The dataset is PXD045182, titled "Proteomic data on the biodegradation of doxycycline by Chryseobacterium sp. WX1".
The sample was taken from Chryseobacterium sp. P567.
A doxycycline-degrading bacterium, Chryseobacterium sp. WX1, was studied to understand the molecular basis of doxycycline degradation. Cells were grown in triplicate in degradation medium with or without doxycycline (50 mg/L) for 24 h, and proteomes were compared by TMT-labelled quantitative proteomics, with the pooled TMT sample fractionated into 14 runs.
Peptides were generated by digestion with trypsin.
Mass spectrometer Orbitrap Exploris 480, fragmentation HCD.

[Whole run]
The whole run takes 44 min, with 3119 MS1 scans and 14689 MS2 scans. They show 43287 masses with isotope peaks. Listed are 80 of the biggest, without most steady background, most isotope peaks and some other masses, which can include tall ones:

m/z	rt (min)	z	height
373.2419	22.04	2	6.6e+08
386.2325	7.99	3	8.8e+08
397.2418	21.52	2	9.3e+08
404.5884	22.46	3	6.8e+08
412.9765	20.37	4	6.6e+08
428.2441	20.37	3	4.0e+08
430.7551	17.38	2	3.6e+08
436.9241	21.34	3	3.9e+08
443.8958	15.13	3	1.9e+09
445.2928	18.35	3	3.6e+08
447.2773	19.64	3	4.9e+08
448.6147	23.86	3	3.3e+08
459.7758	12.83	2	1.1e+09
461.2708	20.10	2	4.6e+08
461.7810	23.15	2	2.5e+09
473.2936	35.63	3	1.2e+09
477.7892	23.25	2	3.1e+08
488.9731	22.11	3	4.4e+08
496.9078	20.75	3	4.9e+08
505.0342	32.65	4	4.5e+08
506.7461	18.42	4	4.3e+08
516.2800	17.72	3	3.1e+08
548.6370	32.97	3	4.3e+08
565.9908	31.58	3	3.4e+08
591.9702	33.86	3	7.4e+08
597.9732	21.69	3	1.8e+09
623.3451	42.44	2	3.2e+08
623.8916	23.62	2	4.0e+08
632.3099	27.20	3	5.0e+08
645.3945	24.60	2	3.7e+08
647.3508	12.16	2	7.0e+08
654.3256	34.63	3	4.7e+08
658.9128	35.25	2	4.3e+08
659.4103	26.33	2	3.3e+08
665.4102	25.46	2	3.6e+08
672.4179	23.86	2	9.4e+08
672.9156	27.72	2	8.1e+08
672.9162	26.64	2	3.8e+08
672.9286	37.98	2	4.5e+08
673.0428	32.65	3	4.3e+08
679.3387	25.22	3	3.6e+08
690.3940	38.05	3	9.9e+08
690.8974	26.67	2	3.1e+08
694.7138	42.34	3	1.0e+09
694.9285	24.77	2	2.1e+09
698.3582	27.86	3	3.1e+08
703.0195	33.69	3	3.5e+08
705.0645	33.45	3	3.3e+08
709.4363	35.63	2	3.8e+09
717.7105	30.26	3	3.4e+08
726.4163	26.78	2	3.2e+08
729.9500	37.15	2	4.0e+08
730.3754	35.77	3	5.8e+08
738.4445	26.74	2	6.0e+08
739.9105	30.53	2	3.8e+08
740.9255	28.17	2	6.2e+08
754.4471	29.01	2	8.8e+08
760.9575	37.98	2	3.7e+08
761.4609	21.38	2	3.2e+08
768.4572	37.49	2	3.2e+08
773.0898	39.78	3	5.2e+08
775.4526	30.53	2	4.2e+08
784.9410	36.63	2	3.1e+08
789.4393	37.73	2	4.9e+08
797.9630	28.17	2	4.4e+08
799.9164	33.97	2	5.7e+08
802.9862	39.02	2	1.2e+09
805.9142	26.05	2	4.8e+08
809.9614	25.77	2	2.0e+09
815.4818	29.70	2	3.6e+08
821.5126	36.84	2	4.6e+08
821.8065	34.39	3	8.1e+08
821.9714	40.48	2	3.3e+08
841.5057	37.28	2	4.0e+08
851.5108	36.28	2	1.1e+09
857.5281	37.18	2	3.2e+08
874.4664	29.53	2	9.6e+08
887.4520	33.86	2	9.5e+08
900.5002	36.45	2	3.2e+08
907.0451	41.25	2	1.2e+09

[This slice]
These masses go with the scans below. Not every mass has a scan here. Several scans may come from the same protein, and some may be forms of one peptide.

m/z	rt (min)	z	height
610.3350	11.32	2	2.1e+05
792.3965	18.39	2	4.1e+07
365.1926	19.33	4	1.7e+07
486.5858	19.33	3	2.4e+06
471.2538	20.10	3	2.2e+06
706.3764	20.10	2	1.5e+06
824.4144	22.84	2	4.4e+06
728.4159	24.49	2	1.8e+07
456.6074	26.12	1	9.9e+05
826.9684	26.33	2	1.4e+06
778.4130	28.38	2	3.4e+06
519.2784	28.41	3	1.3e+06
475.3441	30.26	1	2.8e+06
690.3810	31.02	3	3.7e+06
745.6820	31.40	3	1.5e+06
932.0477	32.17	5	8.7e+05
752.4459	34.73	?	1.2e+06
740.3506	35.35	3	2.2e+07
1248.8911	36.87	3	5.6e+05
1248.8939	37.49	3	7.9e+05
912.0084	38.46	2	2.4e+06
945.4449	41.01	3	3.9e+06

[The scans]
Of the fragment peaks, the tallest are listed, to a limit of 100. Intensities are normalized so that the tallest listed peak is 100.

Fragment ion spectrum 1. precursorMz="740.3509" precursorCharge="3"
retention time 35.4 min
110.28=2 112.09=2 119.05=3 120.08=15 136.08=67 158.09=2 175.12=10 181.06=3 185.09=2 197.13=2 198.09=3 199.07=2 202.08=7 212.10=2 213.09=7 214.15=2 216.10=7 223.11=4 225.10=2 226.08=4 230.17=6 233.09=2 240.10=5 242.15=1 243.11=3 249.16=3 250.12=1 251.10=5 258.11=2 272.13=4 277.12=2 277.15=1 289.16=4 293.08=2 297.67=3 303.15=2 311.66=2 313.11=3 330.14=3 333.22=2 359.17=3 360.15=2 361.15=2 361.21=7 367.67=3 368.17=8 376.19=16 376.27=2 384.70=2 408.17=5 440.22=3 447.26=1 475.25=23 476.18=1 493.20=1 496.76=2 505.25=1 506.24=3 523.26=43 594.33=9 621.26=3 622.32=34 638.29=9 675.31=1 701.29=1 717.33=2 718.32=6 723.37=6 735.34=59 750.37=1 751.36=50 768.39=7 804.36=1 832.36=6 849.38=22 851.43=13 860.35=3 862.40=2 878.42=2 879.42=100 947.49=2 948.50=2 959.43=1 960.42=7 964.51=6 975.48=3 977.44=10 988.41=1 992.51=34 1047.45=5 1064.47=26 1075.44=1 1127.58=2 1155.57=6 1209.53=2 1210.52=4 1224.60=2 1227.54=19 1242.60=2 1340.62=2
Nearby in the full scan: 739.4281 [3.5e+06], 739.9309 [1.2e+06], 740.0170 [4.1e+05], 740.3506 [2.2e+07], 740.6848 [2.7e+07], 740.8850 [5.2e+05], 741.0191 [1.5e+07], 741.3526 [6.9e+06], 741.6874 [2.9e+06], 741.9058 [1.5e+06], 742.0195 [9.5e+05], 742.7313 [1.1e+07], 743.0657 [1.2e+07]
Ions assigned: 175.12: y1 | 289.16: y2 | 376.19: y3 | 523.26: y4 | 638.29: y5 | 735.34: y6 | 368.17: y6²⁺ | 849.38: y7 | 977.44: y8 | 1064.47: y9 | 1227.54: y10 | 1340.62: y11 | 361.21: b1 | 475.25: b2 | 622.32: b3 | 751.36: b4 | 879.42: b5 | 992.51: b6 | 1155.57: b7 | 1242.60: b8 | 158.09: y1-NH3 | 272.13: y2-NH3 | 359.17: y3-NH3 | 505.25: y4-H2O | 506.24: y4-NH3 | 621.26: y5-NH3 | 717.33: y6-H2O | 718.32: y6-NH3 | 832.36: y7-NH3 | 959.43: y8-H2O | 960.42: y8-NH3 | 1047.45: y9-NH3 | 1209.53: y10-H2O | 1210.52: y10-NH3 | 862.40: b5-NH3 | 975.48: b6-NH3 | 1224.60: b8-H2O | 333.22: a1 | 447.26: a2 | 594.33: a3 | 723.37: a4 | 851.43: a5 | 964.51: a6 | 1127.58: a7 | 185.09: internal-PD-CO | 198.09: internal-SQ-H2O | 212.10: internal-NP | 213.09: internal-PD | 214.15: internal-QI-CO | 216.10: internal-SQ | 223.11: internal-YS-CO | 233.09: internal-YS-H2O | 240.10: internal-EQ-H2O | 242.15: internal-QI | 243.11: internal-QN | 249.16: internal-IY-CO | 251.10: internal-YS | 258.11: internal-EQ | 277.12: internal-FE | 277.15: internal-IY | 330.14: internal-SQN | 360.15: internal-PDF | 493.20: internal-YSQN | 112.09: imm(R-NH3) | 120.08: imm(F) | 136.08: imm(Y) | 230.17: tag ion
Best candidate: (+229.16)-MNFEQIYSQNPDFSNR (almost certain, 99%)
Protein: Peptidase M14 (EU348_02670, A0A411DIB6, Chryseobacterium indologenes)

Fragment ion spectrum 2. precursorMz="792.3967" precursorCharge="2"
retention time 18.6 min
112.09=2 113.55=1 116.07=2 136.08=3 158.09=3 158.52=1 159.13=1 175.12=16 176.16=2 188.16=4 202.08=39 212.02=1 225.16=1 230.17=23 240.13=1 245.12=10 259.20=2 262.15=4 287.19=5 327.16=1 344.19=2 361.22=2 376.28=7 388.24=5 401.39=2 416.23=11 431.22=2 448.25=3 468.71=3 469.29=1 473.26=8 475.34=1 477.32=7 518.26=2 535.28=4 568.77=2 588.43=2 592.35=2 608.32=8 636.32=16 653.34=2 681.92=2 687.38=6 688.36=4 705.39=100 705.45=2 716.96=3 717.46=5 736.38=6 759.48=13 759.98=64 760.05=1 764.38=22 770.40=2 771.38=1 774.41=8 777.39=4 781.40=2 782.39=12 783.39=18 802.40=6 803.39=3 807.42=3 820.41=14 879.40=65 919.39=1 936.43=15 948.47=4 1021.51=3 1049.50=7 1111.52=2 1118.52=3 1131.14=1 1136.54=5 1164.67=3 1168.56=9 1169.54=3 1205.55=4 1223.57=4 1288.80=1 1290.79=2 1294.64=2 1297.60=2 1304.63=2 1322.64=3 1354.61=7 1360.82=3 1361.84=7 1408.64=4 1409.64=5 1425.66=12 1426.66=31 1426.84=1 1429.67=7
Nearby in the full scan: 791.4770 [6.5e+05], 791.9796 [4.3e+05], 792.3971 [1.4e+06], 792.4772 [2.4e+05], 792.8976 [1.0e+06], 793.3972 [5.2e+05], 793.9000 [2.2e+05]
Ions assigned: 175.12: y1 | 262.15: y2 | 361.22: y3 | 448.25: y4 | 948.47: y9 | 1111.52: y10 | 1168.56: y11 | 1297.60: y12 | 287.19: b1 | 416.23: b2 | 473.26: b3 | 636.32: b4 | 1136.54: b9 | 1223.57: b10 | 1322.64: b11 | 158.09: y1-NH3 | 245.12: y2-NH3 | 344.19: y3-NH3 | 431.22: y4-NH3 | 802.40: y8-NH3 | 1118.52: b9-H2O | 1205.55: b10-H2O | 1304.63: b11-H2O | 259.20: a1 | 388.24: a2 | 608.32: a4 | 1294.64: a11 | 783.39: parent-H2O²⁺ | 112.09: imm(R-NH3) | 136.08: imm(Y) | 230.17: tag ion
Best candidate: (+229.16)-GEGYESGINSVSR (about even, 50%) / (+229.16)-GEGYESGISNVSR (less likely, 25%) / none of these (less likely, 25%)

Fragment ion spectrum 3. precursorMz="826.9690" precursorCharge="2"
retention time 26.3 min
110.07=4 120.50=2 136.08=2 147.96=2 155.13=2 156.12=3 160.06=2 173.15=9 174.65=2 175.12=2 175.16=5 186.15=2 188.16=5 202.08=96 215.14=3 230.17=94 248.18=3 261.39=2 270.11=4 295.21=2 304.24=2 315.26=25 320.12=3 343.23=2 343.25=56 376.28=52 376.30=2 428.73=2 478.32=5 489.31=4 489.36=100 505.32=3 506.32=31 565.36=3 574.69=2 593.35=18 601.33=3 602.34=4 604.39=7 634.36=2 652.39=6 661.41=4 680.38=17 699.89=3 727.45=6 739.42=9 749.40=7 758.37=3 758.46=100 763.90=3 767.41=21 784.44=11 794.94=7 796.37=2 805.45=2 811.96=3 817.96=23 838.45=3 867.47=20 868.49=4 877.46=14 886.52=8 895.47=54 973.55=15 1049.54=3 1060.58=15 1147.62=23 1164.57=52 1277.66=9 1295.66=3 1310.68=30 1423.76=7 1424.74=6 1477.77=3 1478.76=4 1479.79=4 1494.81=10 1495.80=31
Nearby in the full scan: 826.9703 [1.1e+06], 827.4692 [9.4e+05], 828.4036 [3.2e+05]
Ions assigned: 376.28: y1 | 489.36: y2 | 604.39: y3 | 661.41: y4 | 758.46: y5 | 886.52: y6 | 973.55: y7 | 1060.58: y8 | 1147.62: y9 | 1310.68: y10 | 343.25: b1 | 506.32: b2 | 593.35: b3 | 680.38: b4 | 767.41: b5 | 895.47: b6 | 1049.54: b8 | 1164.57: b9 | 1277.66: b10 | 749.40: b5-H2O | 877.46: b6-H2O | 315.26: a1 | 478.32: a2 | 565.36: a3 | 652.39: a4 | 739.42: a5 | 867.47: a6 | 817.96: parent-H2O²⁺ | 270.11: internal-PGD | 136.08: imm(Y) | 230.17: tag ion
Best candidate: (+229.16)-LYSSSQPGDIK(+229.16) (almost certain, 99%)
Protein: TonB-dependent receptor (EU348_04025, A0A411DJ56, Chryseobacterium indologenes)

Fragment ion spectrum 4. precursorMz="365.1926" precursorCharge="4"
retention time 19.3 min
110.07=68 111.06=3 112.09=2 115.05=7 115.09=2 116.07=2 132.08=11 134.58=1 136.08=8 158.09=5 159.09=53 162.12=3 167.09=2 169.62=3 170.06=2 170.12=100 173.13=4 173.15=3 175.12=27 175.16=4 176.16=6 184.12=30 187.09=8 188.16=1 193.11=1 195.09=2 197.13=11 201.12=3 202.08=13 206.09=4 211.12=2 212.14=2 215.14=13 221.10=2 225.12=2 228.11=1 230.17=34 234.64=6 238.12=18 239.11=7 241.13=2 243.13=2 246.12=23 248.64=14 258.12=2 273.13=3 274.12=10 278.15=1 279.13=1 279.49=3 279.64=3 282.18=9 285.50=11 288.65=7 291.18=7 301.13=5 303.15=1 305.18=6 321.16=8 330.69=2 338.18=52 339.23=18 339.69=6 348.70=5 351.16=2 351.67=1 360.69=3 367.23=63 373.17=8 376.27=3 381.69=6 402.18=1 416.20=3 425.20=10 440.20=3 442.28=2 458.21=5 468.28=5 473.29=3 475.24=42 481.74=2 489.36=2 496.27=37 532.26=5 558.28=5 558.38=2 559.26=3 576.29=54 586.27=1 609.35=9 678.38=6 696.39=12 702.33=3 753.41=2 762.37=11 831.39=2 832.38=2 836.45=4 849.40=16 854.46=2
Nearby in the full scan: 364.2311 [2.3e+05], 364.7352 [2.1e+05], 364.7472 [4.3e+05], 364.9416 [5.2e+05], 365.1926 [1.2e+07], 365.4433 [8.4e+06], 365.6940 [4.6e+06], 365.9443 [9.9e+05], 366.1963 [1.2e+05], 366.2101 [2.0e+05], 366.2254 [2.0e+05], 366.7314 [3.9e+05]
Ions assigned: 175.12: y1 | 338.18: y2 | 475.24: y3 | 238.12: y3²⁺ | 576.29: y4 | 288.65: y4²⁺ | 762.37: y5 | 381.69: y5²⁺ | 849.40: y6 | 425.20: y6²⁺ | 481.74: y7²⁺ | 367.23: b1 | 184.12: b1²⁺ | 496.27: b2 | 248.64: b2²⁺ | 609.35: b3 | 305.18: b3²⁺ | 696.39: b4 | 348.70: b4²⁺ | 158.09: y1-NH3 | 321.16: y2-NH3 | 458.21: y3-NH3 | 558.28: y4-H2O | 559.26: y4-NH3 | 279.64: y4-H2O²⁺ | 373.17: y5-NH3²⁺ | 831.39: y6-H2O | 832.38: y6-NH3 | 416.20: y6-H2O²⁺ | 678.38: b4-H2O | 339.69: b4-H2O²⁺ | 339.23: a1 | 468.28: a2 | 360.69: parent-H2O⁴⁺ | 173.13: internal-LS-CO | 201.12: internal-LS | 211.12: internal-TH-CO | 215.14: internal-EL-CO | 221.10: internal-TH-H2O | 225.12: internal-EL-H2O | 239.11: internal-TH | 243.13: internal-EL | 246.12: internal-SW-CO | 273.13: internal-HY-CO | 274.12: internal-SW | 301.13: internal-HY | 402.18: internal-THY | 110.07: imm(H) | 112.09: imm(R-NH3) | 136.08: imm(Y) | 159.09: imm(W) | 230.17: tag ion
Best candidate: (+229.16)-HELSWTHYR (almost certain, 99%)
Protein: DUF1016 domain-containing protein (EU348_14860, A0A411DPY4, Chryseobacterium indologenes)

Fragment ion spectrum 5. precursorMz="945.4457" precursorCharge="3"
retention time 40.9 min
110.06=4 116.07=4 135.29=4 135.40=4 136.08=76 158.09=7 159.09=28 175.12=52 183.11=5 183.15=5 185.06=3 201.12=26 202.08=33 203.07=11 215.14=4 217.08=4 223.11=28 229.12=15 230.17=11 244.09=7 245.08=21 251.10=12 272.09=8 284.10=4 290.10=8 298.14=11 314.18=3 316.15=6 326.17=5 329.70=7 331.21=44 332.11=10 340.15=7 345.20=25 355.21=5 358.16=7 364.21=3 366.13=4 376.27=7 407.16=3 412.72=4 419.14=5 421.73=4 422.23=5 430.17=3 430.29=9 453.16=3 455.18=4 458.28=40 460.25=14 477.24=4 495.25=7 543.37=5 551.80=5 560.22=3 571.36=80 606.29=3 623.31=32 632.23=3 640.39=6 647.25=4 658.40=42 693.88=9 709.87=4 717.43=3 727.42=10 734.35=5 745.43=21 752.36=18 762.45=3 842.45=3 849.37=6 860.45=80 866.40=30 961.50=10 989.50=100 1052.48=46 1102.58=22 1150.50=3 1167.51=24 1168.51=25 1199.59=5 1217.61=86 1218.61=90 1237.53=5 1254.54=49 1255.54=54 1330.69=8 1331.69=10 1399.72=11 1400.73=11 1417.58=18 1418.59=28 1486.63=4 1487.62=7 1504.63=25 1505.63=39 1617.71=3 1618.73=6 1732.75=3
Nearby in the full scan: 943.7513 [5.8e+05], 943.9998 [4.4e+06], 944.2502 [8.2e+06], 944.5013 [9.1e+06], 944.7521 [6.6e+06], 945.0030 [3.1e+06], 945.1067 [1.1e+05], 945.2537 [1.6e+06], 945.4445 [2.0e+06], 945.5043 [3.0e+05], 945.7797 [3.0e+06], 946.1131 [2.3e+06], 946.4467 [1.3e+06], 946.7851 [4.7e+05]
Ions assigned: 175.12: y1 | 460.25: y4 | 623.31: y5 | 752.36: y6 | 866.40: y7 | 1052.48: y8 | 1167.51: y9 | 1254.54: y10 | 1504.63: y12 | 1617.71: y13 | 345.20: b1 | 1217.61: b9 | 1330.69: b10 | 158.09: y1-NH3 | 606.29: y5-NH3 | 734.35: y6-H2O | 849.37: y7-NH3 | 1486.63: y12-H2O | 1199.59: b9-H2O | 1399.72: b11-H2O | 272.09: internal-SSD-H2O | 290.10: internal-SSD | 332.11: internal-SDE | 340.15: internal-DEL-H2O | 358.16: internal-DEL | 366.13: internal-YSN(+0.98) | 407.16: internal-NEY | 419.14: internal-SSDE | 430.17: internal-WNE | 453.16: internal-SYSN(+0.98) | 136.08: imm(Y) | 159.09: imm(W) | 230.17: tag ion | 1168.51: y9 iso1 | 1218.61: b9 iso1 | 1255.54: y10 iso1 | 1331.69: b10 iso1 | 1505.63: y12 iso1 | 1618.73: y13 iso1
Best candidate: (+229.16)-DVLSSDELEISYSN(+0.98)WNEYN(+0.98)GIR (more likely than not, 80%) / (+229.16)-DVLSSEDLEISYSN(+0.98)WNEYN(+0.98)GIR (less likely, 15%)
Protein: DUF4292 domain-containing protein (AOB46_17150, A0A0N1KT80, Chryseobacterium indologenes), if the peptide is right

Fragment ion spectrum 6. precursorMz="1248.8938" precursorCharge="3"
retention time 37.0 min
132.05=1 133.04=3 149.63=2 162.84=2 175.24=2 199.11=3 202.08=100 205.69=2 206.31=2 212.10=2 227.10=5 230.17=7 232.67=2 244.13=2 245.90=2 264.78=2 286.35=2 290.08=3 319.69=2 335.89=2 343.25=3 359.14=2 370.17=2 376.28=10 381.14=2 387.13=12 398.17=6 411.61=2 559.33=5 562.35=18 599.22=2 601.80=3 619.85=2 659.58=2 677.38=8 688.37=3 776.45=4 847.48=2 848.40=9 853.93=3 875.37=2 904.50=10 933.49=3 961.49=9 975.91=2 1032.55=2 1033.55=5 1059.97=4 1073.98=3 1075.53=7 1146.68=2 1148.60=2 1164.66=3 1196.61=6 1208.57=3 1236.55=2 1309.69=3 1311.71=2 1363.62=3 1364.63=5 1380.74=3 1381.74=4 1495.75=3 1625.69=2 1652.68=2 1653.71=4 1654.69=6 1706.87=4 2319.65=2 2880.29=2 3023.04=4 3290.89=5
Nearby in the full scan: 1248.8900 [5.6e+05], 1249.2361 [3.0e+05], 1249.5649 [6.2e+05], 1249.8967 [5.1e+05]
Ions assigned: 376.28: y1 | 562.35: y2 | 677.38: y3 | 776.45: y4 | 847.48: y5 | 904.50: y6 | 1033.55: y7 | 1196.61: y8 | 1309.69: y9 | 1380.74: y10 | 1495.75: y11 | 1706.87: y13 | 853.93: y13²⁺ | 343.25: b1 | 559.33: b3 | 688.37: b4 | 848.40: b5 | 961.49: b6 | 1075.53: b7 | 1363.62: b10 | 1652.68: b12 | 933.49: a6 | 387.13: internal-C(+57.02)EP | 398.17: internal-PNN(+0.98)A | 133.04: imm(C(cam)) | 230.17: tag ion | 1381.74: y10 iso1
Best candidate: (+229.16)-ITDEC(+57.02)INC(+57.02)GAC(+57.02)EPEC(+57.02)PNN(+0.98)AIYEGAVDWK(+229.16) (more likely than not, 80%) / (+229.16)-ITDEC(+57.02)INC(+57.02)GAC(+57.02)EPEC(+57.02)PN(+0.98)NAIYEGAVDWK(+229.16) (less likely, 10%)
Protein: 4Fe-4S dicluster domain-containing protein (EG352_01620, A0A1Z3VZB9, Chryseobacterium indologenes)

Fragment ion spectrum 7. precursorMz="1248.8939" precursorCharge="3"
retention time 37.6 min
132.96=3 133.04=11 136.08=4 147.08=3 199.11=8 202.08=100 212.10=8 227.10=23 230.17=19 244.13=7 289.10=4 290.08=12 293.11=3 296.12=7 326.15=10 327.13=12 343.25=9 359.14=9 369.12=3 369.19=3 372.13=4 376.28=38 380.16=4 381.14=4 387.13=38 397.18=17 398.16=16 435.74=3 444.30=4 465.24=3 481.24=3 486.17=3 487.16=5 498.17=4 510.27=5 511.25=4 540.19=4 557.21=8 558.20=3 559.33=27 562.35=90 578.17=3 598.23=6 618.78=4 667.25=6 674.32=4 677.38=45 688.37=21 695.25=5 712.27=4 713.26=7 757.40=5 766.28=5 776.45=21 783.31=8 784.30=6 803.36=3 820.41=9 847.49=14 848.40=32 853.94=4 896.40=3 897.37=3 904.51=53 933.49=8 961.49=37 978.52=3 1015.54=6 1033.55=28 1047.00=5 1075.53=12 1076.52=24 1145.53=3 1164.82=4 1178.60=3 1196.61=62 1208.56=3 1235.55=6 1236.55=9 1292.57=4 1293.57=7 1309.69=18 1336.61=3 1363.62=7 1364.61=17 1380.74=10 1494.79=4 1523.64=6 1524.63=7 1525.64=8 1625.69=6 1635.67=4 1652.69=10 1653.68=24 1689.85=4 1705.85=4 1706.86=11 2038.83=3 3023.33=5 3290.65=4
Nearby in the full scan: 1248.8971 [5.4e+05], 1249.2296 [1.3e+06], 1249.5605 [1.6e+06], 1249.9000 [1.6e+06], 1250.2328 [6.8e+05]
Ions assigned: 376.28: y1 | 562.35: y2 | 677.38: y3 | 776.45: y4 | 847.49: y5 | 904.51: y6 | 1033.55: y7 | 1196.61: y8 | 1309.69: y9 | 1380.74: y10 | 1494.79: y11 | 1706.86: y13 | 853.94: y13²⁺ | 1047.00: y16²⁺ | 343.25: b1 | 444.30: b2 | 559.33: b3 | 688.37: b4 | 848.40: b5 | 961.49: b6 | 1075.53: b7 | 1235.55: b8 | 1292.57: b9 | 1363.62: b10 | 1523.64: b11 | 1652.69: b12 | 2038.83: b15 | 1015.54: y7-H2O | 1178.60: y8-H2O | 1689.85: y13-NH3 | 1635.67: b12-NH3 | 820.41: a5 | 933.49: a6 | 199.11: internal-EP-CO | 227.10: internal-EP | 289.10: internal-C(+57.02)GA | 290.08: internal-EC(+57.02) | 293.11: internal-YE | 327.13: internal-PN(+0.98)N | 369.12: internal-C(+57.02)EP-H2O | 387.13: internal-C(+57.02)EP | 398.16: internal-PN(+0.98)NA | 487.16: internal-C(+57.02)PN(+0.98)N | 511.25: internal-PN(+0.98)NAI | 674.32: internal-PN(+0.98)NAIY | 133.04: imm(C(cam)) | 136.08: imm(Y) | 230.17: tag ion | 1524.63: b11 iso1 | 1525.64: b11 iso2
Best candidate: (+229.16)-ITDEC(+57.02)INC(+57.02)GAC(+57.02)EPEC(+57.02)PN(+0.98)NAIYEGAVDWK(+229.16) (more likely than not, 65%) / (+229.16)-ITDEC(+57.02)INC(+57.02)GAC(+57.02)EPEC(+57.02)PNN(+0.98)AIYEGAVDWK(+229.16) (less likely, 20%) / none of these (less likely, 15%)
Protein: 4Fe-4S dicluster domain-containing protein (EG352_01620, A0A1Z3VZB9, Chryseobacterium indologenes)

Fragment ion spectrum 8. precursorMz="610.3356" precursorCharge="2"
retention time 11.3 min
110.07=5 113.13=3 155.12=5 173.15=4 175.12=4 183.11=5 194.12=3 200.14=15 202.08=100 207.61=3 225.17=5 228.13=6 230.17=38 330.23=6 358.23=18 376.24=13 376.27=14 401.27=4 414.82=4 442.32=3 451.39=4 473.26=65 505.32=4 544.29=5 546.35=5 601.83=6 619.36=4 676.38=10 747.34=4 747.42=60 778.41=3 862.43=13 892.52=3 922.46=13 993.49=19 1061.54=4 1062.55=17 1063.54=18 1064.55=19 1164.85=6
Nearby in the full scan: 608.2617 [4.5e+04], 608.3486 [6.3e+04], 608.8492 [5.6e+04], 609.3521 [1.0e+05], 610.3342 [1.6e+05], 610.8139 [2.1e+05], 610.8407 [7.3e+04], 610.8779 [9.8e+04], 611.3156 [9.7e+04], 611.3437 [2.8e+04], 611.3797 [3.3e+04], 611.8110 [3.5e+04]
Ions assigned: 376.27: y1 | 505.32: y2 | 619.36: y3 | 676.38: y4 | 747.42: y5 | 358.23: b1 | 473.26: b2 | 544.29: b3 | 330.23: a1 | 601.83: parent-NH3²⁺ | 230.17: tag ion
Best candidate: (+229.16)-QDAGNEK(+229.16) (highly likely, 95%)
Protein: Putative K(+)-stimulated pyrophosphate-energized sodium pump (hppA, A0AAJ1VLK6, Chryseobacterium gambrini)

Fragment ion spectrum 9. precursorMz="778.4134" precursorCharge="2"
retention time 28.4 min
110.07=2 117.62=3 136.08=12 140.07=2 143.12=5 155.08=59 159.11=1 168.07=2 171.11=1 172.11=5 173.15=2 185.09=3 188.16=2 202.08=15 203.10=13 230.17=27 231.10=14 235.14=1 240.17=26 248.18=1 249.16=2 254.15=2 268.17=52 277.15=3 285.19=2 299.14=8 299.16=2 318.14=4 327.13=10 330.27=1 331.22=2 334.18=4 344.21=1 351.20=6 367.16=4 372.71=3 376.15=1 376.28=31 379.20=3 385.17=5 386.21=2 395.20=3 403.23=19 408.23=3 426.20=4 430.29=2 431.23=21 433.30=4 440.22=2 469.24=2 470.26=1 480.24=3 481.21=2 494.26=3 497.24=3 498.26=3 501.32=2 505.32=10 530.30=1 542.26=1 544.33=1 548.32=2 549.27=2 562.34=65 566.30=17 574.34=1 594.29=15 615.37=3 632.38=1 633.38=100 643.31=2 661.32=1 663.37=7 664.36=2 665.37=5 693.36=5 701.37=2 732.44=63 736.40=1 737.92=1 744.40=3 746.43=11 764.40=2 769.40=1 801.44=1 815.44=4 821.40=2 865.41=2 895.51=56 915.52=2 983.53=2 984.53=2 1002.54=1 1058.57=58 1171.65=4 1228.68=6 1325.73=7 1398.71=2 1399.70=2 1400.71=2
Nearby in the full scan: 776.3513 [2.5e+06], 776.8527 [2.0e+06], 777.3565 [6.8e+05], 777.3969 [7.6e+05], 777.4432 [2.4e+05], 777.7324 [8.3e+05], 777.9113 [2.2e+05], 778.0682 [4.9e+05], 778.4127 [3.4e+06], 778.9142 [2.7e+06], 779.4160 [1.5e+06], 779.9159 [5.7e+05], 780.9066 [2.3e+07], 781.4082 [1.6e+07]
Ions assigned: 376.28: y1 | 505.32: y2 | 562.34: y3 | 633.38: y4 | 732.44: y5 | 895.51: y6 | 1058.57: y7 | 1171.65: y8 | 1228.68: y9 | 1325.73: y10 | 663.37: y10²⁺ | 231.10: b2 | 385.17: b4 | 498.26: b5 | 661.32: b6 | 544.33: y3-H2O | 615.37: y4-H2O | 367.16: b4-H2O | 480.24: b5-H2O | 643.31: b6-H2O | 203.10: a2 | 470.26: a5 | 769.40: parent-H2O²⁺ | 143.12: internal-GI-CO | 155.08: internal-PG | 171.11: internal-GI | 249.16: internal-IY-CO | 268.17: internal-PGI | 277.15: internal-IY | 299.14: internal-YY-CO | 327.13: internal-YY | 334.18: internal-GIY | 426.20: internal-YYV | 431.23: internal-PGIY | 440.22: internal-IYY | 497.24: internal-GIYY | 594.29: internal-PGIYY | 693.36: internal-PGIYYV | 136.08: imm(Y) | 230.17: tag ion
Best candidate: TEPGIYYVAGEK(+229.16) (almost certain, 99%)
Protein: Outer membrane lipoprotein carrier protein LolA (EU348_22080, A0A411DTT1, Chryseobacterium indologenes)

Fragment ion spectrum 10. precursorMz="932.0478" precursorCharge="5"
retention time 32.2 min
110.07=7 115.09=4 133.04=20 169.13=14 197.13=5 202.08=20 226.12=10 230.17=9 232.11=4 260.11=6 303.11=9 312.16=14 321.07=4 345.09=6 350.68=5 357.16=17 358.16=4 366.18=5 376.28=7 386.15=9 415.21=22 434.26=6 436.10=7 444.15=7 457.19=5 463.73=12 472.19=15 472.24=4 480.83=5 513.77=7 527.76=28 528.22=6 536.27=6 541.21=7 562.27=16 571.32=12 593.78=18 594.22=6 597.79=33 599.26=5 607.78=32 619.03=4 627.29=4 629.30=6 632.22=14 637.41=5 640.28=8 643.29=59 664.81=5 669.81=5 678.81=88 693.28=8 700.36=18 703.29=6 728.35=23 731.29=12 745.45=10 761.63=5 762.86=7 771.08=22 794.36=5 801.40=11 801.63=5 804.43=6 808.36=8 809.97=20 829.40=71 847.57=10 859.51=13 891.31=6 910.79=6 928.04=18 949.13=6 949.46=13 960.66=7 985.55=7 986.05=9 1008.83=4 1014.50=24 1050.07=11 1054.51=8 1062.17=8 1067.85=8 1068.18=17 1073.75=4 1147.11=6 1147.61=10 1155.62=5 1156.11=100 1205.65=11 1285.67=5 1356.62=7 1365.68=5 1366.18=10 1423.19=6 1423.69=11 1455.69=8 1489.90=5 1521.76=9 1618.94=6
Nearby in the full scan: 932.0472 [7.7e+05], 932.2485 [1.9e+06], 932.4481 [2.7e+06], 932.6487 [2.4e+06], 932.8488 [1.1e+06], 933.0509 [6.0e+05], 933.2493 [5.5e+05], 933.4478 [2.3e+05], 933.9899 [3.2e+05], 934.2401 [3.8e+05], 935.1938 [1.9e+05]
Ions assigned: 376.28: y1 | 847.57: y3 | 960.66: y4 | 480.83: y4²⁺ | 1073.75: y5 | 637.41: y7²⁺ | 1489.90: y9 | 745.45: y9²⁺ | 1618.94: y10 | 809.97: y10²⁺ | 859.51: y11²⁺ | 928.04: y12²⁺ | 619.03: y12³⁺ | 985.55: y13²⁺ | 1050.07: y14²⁺ | 1156.11: y16²⁺ | 771.08: y16³⁺ | 1205.65: y17²⁺ | 1285.67: y18²⁺ | 1365.68: y19²⁺ | 910.79: y19³⁺ | 1423.19: y20²⁺ | 949.13: y20³⁺ | 1014.50: y22³⁺ | 1067.85: y23³⁺ | 434.26: b2 | 571.32: b3 | 700.36: b4 | 350.68: b4²⁺ | 829.40: b5 | 415.21: b5²⁺ | 463.73: b6²⁺ | 1054.51: b7 | 527.76: b7²⁺ | 607.78: b8²⁺ | 643.29: b9²⁺ | 1356.62: b10 | 678.81: b10²⁺ | 1455.69: b11 | 728.35: b11²⁺ | 808.36: b12²⁺ | 1147.11: y16-H2O²⁺ | 1147.61: y16-NH3²⁺ | 599.26: b8-NH3²⁺ | 669.81: b10-H2O²⁺ | 169.13: internal-PV-CO | 197.13: internal-PV | 226.12: internal-PQ | 232.11: internal-VC(+57.02)-CO | 260.11: internal-VC(+57.02) | 303.11: internal-C(+57.02)AA | 312.16: internal-PVD | 321.07: internal-C(+57.02)C(+57.02) | 357.16: internal-VC(+57.02)P | 366.18: internal-HVE | 386.15: internal-PQC(+57.02) | 436.10: internal-DC(+57.02)C(+57.02) | 472.19: internal-C(+57.02)PVD | 528.22: internal-PQC(+57.02)AA | 594.22: internal-PDEDH | 627.29: internal-PQC(+57.02)AAV | 632.22: internal-PVDC(+57.02)C(+57.02) | 693.28: internal-PDEDHV | 731.29: internal-PVDC(+57.02)C(+57.02)V | 110.07: imm(H) | 133.04: imm(C(cam)) | 230.17: tag ion | 949.46: y20³⁺ iso1 | 986.05: y13²⁺ iso1 | 1068.18: y23³⁺ iso1 | 1366.18: y19²⁺ iso1 | 1423.69: y20²⁺ iso1
Best candidate: (+229.16)-GFHEEPQC(+57.02)AAVC(+57.02)PVDC(+57.02)C(+57.02)VPDEDHVESEEALLNK(+229.16)K(+229.16) (almost certain, 99%)
Protein: 4Fe-4S dicluster domain-containing protein (EG352_01620, A0A1Z3VZB9, Chryseobacterium indologenes)

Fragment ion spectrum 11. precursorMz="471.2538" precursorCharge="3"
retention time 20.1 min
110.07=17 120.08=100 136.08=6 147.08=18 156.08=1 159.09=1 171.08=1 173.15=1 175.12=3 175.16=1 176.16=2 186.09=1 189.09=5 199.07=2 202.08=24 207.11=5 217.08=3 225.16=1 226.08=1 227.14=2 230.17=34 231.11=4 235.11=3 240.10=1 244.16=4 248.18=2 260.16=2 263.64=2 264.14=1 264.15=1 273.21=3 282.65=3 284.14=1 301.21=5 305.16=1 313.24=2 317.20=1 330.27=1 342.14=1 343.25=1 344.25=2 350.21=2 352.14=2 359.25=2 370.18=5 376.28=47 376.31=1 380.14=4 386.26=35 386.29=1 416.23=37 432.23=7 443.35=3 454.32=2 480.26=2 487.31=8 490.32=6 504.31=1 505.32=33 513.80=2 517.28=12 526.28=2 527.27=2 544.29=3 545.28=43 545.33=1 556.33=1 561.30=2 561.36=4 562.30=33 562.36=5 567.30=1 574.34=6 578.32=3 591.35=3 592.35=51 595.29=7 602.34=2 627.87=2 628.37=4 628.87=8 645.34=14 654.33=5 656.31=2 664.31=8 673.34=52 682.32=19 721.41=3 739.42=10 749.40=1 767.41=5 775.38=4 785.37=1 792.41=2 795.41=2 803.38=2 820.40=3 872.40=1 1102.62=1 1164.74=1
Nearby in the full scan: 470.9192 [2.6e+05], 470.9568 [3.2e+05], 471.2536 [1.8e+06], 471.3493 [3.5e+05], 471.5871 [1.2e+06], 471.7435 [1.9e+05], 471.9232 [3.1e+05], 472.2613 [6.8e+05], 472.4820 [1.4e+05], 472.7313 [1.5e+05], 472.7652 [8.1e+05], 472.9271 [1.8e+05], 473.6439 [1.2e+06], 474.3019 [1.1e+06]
Ions assigned: 376.28: y1 | 505.32: y2 | 592.35: y3 | 739.42: y4 | 301.21: b1 | 416.23: b2 | 545.28: b3 | 673.34: b4 | 820.40: b5 | 359.25: y1-NH3 | 487.31: y2-H2O | 244.16: y2-H2O²⁺ | 574.34: y3-H2O | 721.41: y4-H2O | 527.27: b3-H2O | 656.31: b4-NH3 | 803.38: b5-NH3 | 273.21: a1 | 517.28: a3 | 645.34: a4 | 792.41: a5 | 189.09: internal-SE-CO | 199.07: internal-SE-H2O | 207.11: internal-FS-CO | 217.08: internal-SE | 235.11: internal-FS | 120.08: imm(F) | 230.17: tag ion
Best candidate: (+229.16)-ADEQFSEK(+229.16) (almost certain, 99%)
Protein: DUF1016 domain-containing protein (EU348_14860, A0A411DPY4, Chryseobacterium indologenes)

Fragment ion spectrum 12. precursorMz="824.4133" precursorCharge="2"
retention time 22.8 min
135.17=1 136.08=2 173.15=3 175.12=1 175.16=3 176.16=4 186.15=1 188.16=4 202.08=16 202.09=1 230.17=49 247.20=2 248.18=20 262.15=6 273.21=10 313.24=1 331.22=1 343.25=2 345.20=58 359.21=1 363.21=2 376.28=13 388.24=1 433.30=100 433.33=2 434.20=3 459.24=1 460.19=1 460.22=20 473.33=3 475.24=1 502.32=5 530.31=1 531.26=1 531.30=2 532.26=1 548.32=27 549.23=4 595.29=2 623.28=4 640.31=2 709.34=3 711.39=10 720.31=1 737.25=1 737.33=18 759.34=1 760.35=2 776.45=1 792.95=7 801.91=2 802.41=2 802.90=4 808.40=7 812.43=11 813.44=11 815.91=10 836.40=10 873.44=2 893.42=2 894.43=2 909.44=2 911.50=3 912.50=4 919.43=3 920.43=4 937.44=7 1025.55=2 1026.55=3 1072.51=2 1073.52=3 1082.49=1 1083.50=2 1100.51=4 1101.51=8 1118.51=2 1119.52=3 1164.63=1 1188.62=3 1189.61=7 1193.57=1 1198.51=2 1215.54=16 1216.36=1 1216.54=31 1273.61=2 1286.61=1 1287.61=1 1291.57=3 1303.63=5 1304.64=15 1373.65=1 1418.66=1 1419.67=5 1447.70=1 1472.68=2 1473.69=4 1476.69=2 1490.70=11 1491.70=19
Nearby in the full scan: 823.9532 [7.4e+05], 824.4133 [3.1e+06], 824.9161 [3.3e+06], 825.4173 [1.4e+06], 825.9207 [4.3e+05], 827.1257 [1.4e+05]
Ions assigned: 376.28: y1 | 433.30: y2 | 548.32: y3 | 711.39: y4 | 812.43: y5 | 911.50: y6 | 1025.55: y7 | 1188.62: y8 | 1303.63: y9 | 345.20: b1 | 460.22: b2 | 623.28: b3 | 737.33: b4 | 836.40: b5 | 937.44: b6 | 1100.51: b7 | 1215.54: b8 | 530.31: y3-H2O | 531.30: y3-NH3 | 1286.61: y9-NH3 | 720.31: b4-NH3 | 919.43: b6-H2O | 1082.49: b7-H2O | 1198.51: b8-NH3 | 595.29: a3 | 709.34: a4 | 808.40: a5 | 1072.51: a7 | 815.91: parent-NH3²⁺ | 136.08: imm(Y) | 230.17: tag ion | 813.44: y5 iso1 | 1073.52: a7 iso1 | 1287.61: y9-NH3 iso1
Best candidate: (+229.16)-N(+0.98)DYNVTYN(+0.98)GK(+229.16) (almost certain, 99%)
Protein: Outer membrane lipoprotein carrier protein LolA (EU348_22080, A0A411DTT1, Chryseobacterium indologenes)

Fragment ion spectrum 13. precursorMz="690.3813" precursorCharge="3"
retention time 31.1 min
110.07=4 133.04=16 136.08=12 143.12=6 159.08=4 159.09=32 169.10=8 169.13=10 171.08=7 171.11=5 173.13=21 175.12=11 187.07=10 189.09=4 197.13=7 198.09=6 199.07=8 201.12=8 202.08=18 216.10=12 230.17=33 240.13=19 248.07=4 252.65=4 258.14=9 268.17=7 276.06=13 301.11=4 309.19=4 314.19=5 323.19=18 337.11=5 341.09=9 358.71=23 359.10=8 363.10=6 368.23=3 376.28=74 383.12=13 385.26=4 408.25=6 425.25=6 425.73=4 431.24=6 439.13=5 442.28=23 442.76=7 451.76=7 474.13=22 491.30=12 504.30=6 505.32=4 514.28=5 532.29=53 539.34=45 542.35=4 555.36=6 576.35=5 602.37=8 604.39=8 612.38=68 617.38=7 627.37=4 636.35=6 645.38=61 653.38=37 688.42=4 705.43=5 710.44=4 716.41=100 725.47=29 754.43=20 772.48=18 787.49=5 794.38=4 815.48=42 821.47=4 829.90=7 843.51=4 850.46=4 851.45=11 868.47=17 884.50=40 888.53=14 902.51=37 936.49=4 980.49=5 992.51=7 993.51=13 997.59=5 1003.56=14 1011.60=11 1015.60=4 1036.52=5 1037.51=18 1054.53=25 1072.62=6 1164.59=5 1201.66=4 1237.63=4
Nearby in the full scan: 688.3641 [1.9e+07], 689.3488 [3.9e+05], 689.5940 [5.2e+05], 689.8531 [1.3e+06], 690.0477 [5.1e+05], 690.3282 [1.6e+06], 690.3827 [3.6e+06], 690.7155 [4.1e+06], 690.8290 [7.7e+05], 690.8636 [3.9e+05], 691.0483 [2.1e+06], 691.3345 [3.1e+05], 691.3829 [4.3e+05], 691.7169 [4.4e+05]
Ions assigned: 376.28: y1 | 539.34: y2 | 653.38: y3 | 754.43: y4 | 868.47: y5 | 1054.53: y7 | 431.24: b2 | 532.29: b3 | 645.38: b4 | 716.41: b5 | 815.48: b6 | 902.51: b7 | 1015.60: b8 | 1072.62: b9 | 1201.66: b10 | 636.35: y3-NH3 | 850.46: y5-H2O | 851.45: y5-NH3 | 425.73: y5-H2O²⁺ | 980.49: y6-NH3 | 1036.52: y7-H2O | 1037.51: y7-NH3 | 1237.63: y9-NH3 | 514.28: b3-H2O | 627.37: b4-H2O | 884.50: b7-H2O | 997.59: b8-H2O | 504.30: a3 | 617.38: a4 | 688.42: a5 | 787.49: a6 | 143.12: internal-AV-CO | 159.08: internal-GE-CO | 171.11: internal-AV | 173.13: internal-SI-CO | 187.07: internal-GE | 198.09: internal-NT-H2O | 201.12: internal-SI | 216.10: internal-NT | 240.13: internal-AVS-H2O | 258.14: internal-AVS | 301.11: internal-GEN | 136.08: imm(Y) | 230.17: tag ion
Best candidate: (+229.16)-SNTIAVSIGENTNYK(+229.16) (almost certain, 99%)
Protein: VWA domain-containing protein (EU348_05430, A0A411DJY1, Chryseobacterium indologenes)

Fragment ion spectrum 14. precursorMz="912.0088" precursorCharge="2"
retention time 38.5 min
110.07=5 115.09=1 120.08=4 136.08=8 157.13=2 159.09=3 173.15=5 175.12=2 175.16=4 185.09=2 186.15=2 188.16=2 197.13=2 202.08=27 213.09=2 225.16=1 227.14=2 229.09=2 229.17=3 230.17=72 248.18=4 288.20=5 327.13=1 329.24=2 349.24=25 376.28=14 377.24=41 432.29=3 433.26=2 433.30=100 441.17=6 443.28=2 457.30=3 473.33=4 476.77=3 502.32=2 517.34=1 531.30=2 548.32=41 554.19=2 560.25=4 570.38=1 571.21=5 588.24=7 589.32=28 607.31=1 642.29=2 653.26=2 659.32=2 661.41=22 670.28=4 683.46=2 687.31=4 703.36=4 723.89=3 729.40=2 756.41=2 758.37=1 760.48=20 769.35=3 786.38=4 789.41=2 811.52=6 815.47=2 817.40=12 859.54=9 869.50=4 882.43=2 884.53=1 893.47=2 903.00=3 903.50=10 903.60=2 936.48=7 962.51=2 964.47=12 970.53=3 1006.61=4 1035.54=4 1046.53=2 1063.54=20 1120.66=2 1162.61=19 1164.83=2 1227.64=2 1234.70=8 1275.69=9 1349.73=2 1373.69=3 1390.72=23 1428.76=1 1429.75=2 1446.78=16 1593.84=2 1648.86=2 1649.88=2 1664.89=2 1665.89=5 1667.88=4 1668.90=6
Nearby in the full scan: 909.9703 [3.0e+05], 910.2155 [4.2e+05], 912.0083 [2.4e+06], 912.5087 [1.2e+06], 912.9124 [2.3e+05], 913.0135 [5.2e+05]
Ions assigned: 376.28: y1 | 433.30: y2 | 548.32: y3 | 661.41: y4 | 760.48: y5 | 859.54: y6 | 1006.61: y7 | 1120.66: y8 | 1234.70: y9 | 1349.73: y10 | 1446.78: y11 | 723.89: y11²⁺ | 377.24: b1 | 589.32: b3 | 703.36: b4 | 817.40: b5 | 964.47: b6 | 1063.54: b7 | 1162.61: b8 | 1275.69: b9 | 1390.72: b10 | 531.30: y3-NH3 | 1428.76: y11-H2O | 1373.69: b10-NH3 | 349.24: a1 | 789.41: a5 | 936.48: a6 | 1035.54: a7 | 903.00: parent-H2O²⁺ | 903.50: parent-NH3²⁺ | 185.09: internal-PD-CO | 213.09: internal-PD | 229.09: internal-NN | 327.13: internal-PDN | 441.17: internal-PDNN | 588.24: internal-PDNNF | 687.31: internal-PDNNFV | 120.08: imm(F) | 230.17: tag ion
Best candidate: (+229.16)-FPDNNFVVLN(+0.98)GK(+229.16) (almost certain, 99%)
Protein: VWA domain-containing protein (EU348_05430, A0A411DJY1, Chryseobacterium indologenes)

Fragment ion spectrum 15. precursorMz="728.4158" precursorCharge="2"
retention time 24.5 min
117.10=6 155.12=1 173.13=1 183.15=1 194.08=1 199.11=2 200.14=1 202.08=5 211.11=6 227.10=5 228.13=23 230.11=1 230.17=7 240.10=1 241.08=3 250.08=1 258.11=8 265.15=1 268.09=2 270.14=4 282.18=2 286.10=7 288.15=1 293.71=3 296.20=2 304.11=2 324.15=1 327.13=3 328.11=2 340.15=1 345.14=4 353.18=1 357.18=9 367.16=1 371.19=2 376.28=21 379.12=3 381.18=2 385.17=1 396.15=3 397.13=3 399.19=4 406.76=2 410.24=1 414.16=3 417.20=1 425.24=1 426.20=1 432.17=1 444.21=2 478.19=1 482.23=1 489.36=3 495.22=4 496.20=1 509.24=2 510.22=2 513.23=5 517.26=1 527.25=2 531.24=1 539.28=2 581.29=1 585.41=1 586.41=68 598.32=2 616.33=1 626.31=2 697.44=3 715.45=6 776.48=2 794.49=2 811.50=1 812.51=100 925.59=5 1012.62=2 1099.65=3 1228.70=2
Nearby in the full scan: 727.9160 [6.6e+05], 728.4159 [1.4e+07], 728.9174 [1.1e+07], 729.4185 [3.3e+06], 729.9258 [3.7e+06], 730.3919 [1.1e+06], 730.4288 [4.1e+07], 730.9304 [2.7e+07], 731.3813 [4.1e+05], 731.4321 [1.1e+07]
Ions assigned: 376.28: y1 | 489.36: y2 | 586.41: y3 | 715.45: y4 | 812.51: y5 | 406.76: y5²⁺ | 925.59: y6 | 1012.62: y7 | 1099.65: y8 | 1228.70: y9 | 228.13: b2 | 357.18: b3 | 444.21: b4 | 531.24: b5 | 697.44: y4-H2O | 794.49: y5-H2O | 211.11: b2-NH3 | 340.15: b3-NH3 | 426.20: b4-H2O | 513.23: b5-H2O | 626.31: b6-H2O | 200.14: a2 | 199.11: internal-PE-CO | 227.10: internal-PE | 230.11: internal-QE-CO | 240.10: internal-QE-H2O | 258.11: internal-QE | 270.14: internal-SSI-H2O | 286.10: internal-ESS-H2O | 288.15: internal-SSI | 304.11: internal-ESS | 324.15: internal-PEP | 327.13: internal-QES-H2O | 345.14: internal-QES | 417.20: internal-ESSI | 432.17: internal-QESS | 230.17: tag ion
Best candidate: VQESSIPEPIK(+229.16) (almost certain, 99%)
Protein: Alkaline phosphatase family protein (EG352_09845, A0A5R9PKB0, Chryseobacterium indologenes)

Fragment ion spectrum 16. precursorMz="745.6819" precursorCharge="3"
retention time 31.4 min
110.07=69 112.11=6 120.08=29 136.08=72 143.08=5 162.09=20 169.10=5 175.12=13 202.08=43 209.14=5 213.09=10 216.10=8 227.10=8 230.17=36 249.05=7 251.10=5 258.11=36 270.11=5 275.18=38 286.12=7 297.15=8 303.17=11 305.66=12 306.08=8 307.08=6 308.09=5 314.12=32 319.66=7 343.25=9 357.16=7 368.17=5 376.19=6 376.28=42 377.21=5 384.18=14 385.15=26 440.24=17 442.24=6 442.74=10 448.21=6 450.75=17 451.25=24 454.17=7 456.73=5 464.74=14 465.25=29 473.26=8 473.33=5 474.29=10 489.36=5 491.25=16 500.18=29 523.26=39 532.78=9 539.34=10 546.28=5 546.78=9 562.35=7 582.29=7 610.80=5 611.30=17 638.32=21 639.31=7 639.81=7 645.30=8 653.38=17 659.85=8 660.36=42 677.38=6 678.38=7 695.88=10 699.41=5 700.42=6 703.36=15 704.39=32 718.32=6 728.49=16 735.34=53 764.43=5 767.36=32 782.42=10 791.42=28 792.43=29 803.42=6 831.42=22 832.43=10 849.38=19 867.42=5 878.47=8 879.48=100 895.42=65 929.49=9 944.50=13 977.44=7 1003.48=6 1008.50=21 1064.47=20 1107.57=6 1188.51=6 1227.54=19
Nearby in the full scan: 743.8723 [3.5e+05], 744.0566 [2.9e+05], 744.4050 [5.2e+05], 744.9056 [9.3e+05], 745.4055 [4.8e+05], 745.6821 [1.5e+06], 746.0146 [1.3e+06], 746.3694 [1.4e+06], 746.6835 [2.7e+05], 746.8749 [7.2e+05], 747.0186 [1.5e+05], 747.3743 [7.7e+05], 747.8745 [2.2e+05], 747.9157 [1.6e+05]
Relative to scan 1, this peptide measures about 15.99 Da heavier. The peaks in common include scan 1's y3, y4, y6, y6²⁺, y7, y8, y9 and y10. Moved by the same mass: scan 1's b1 to 377.21, b2 to 491.25, b3 to 638.32, b4 to 767.36, b5 to 895.42.
Ions assigned: 175.12: y1 | 376.19: y3 | 523.26: y4 | 735.34: y6 | 368.17: y6²⁺ | 849.38: y7 | 977.44: y8 | 1064.47: y9 | 1227.54: y10 | 377.21: b1 | 491.25: b2 | 638.32: b3 | 767.36: b4 | 895.42: b5 | 1008.50: b6 | 718.32: y6-NH3 | 703.36: b4-CH4SO | 831.42: b5-CH4SO | 944.50: b6-CH4SO | 1107.57: b7-CH4SO | 867.42: a5 | 120.08: imm(F) | 136.08: imm(Y) | 230.17: tag ion
Best candidate: (+229.16)-M(+15.99)NFEQIYSQNPDFSNR (almost certain, 99%)
Protein: Peptidase M14 (EU348_02670, A0A411DIB6, Chryseobacterium indologenes)

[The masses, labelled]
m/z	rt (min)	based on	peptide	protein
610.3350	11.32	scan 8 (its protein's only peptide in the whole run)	(+229.16)-QDAGNEK(+229.16)	hppA (rests on one peptide)
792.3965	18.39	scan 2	(+229.16)-GEGYESGINSVSR (only a guess)	-
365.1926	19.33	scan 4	(+229.16)-HELSWTHYR	DUF1016 domain-containing protein (A0A411DPY4)
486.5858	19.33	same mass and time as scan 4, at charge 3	(+229.16)-HELSWTHYR	DUF1016 domain-containing protein (A0A411DPY4)
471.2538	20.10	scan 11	(+229.16)-ADEQFSEK(+229.16)	DUF1016 domain-containing protein (A0A411DPY4)
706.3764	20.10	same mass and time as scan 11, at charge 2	(+229.16)-ADEQFSEK(+229.16)	DUF1016 domain-containing protein (A0A411DPY4)
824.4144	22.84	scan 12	(+229.16)-N(+0.98)DYNVTYN(+0.98)GK(+229.16)	Outer membrane lipoprotein carrier protein LolA (A0A411DTT1)
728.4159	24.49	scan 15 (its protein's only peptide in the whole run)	VQESSIPEPIK(+229.16)	Alkaline phosphatase family protein (A0A5R9PKB0) (rests on one peptide)
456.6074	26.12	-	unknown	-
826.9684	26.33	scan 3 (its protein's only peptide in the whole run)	(+229.16)-LYSSSQPGDIK(+229.16)	TonB-dependent receptor (A0A411DJ56) (rests on one peptide)
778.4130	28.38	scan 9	TEPGIYYVAGEK(+229.16)	Outer membrane lipoprotein carrier protein LolA (A0A411DTT1)
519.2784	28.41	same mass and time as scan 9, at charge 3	TEPGIYYVAGEK(+229.16)	Outer membrane lipoprotein carrier protein LolA (A0A411DTT1)
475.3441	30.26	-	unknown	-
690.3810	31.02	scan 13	(+229.16)-SNTIAVSIGENTNYK(+229.16)	VWA domain-containing protein (A0A411DJY1)
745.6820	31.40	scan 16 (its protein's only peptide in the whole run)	(+229.16)-M(+15.99)NFEQIYSQNPDFSNR	Peptidase M14 (A0A411DIB6) (rests on one peptide)
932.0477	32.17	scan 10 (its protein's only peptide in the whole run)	(+229.16)-GFHEEPQC(+57.02)AAVC(+57.02)PVDC(+57.02)C(+57.02)VPDEDHVESEEALLNK(+229.16)K(+229.16)	4Fe-4S dicluster domain-containing protein (A0A1Z3VZB9) (rests on one peptide)
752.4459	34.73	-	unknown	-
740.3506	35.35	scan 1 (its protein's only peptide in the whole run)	(+229.16)-MNFEQIYSQNPDFSNR	Peptidase M14 (A0A411DIB6) (rests on one peptide)
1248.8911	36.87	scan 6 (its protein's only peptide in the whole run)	(+229.16)-ITDEC(+57.02)INC(+57.02)GAC(+57.02)EPEC(+57.02)PNN(+0.98)AIYEGAVDWK(+229.16) (uncertain)	4Fe-4S dicluster domain-containing protein (A0A1Z3VZB9) (rests on one peptide)
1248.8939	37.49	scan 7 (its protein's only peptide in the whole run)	(+229.16)-ITDEC(+57.02)INC(+57.02)GAC(+57.02)EPEC(+57.02)PN(+0.98)NAIYEGAVDWK(+229.16) (uncertain)	4Fe-4S dicluster domain-containing protein (A0A1Z3VZB9) (rests on one peptide)
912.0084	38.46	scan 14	(+229.16)-FPDNNFVVLN(+0.98)GK(+229.16)	VWA domain-containing protein (A0A411DJY1)
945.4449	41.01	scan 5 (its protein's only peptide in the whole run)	(+229.16)-DVLSSDELEISYSN(+0.98)WNEYN(+0.98)GIR (uncertain)	DUF4292 domain-containing protein (A0A0N1KT80), if the peptide is right (rests on one peptide)

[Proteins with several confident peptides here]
- Scans 4 and 11: 2 peptides of DUF1016 domain-containing protein (EU348_14860, A0A411DPY4, Chryseobacterium indologenes). These scans cover residues 99-107 and 175-182 of its 330 residues.
- Scans 6, 7 and 10: 2 peptides of 4Fe-4S dicluster domain-containing protein (EG352_01620, A0A1Z3VZB9, Chryseobacterium indologenes). These scans cover residues 5-32 and 77-110 of its 116 residues.
- Scans 9 and 12: 2 peptides of Outer membrane lipoprotein carrier protein LolA (EU348_22080, A0A411DTT1, Chryseobacterium indologenes). These scans cover residues 64-75 and 125-134 of its 215 residues.
- Scans 13 and 14: 2 peptides of VWA domain-containing protein (EU348_05430, A0A411DJY1, Chryseobacterium indologenes). These scans cover residues 138-152 and 219-230 of its 347 residues.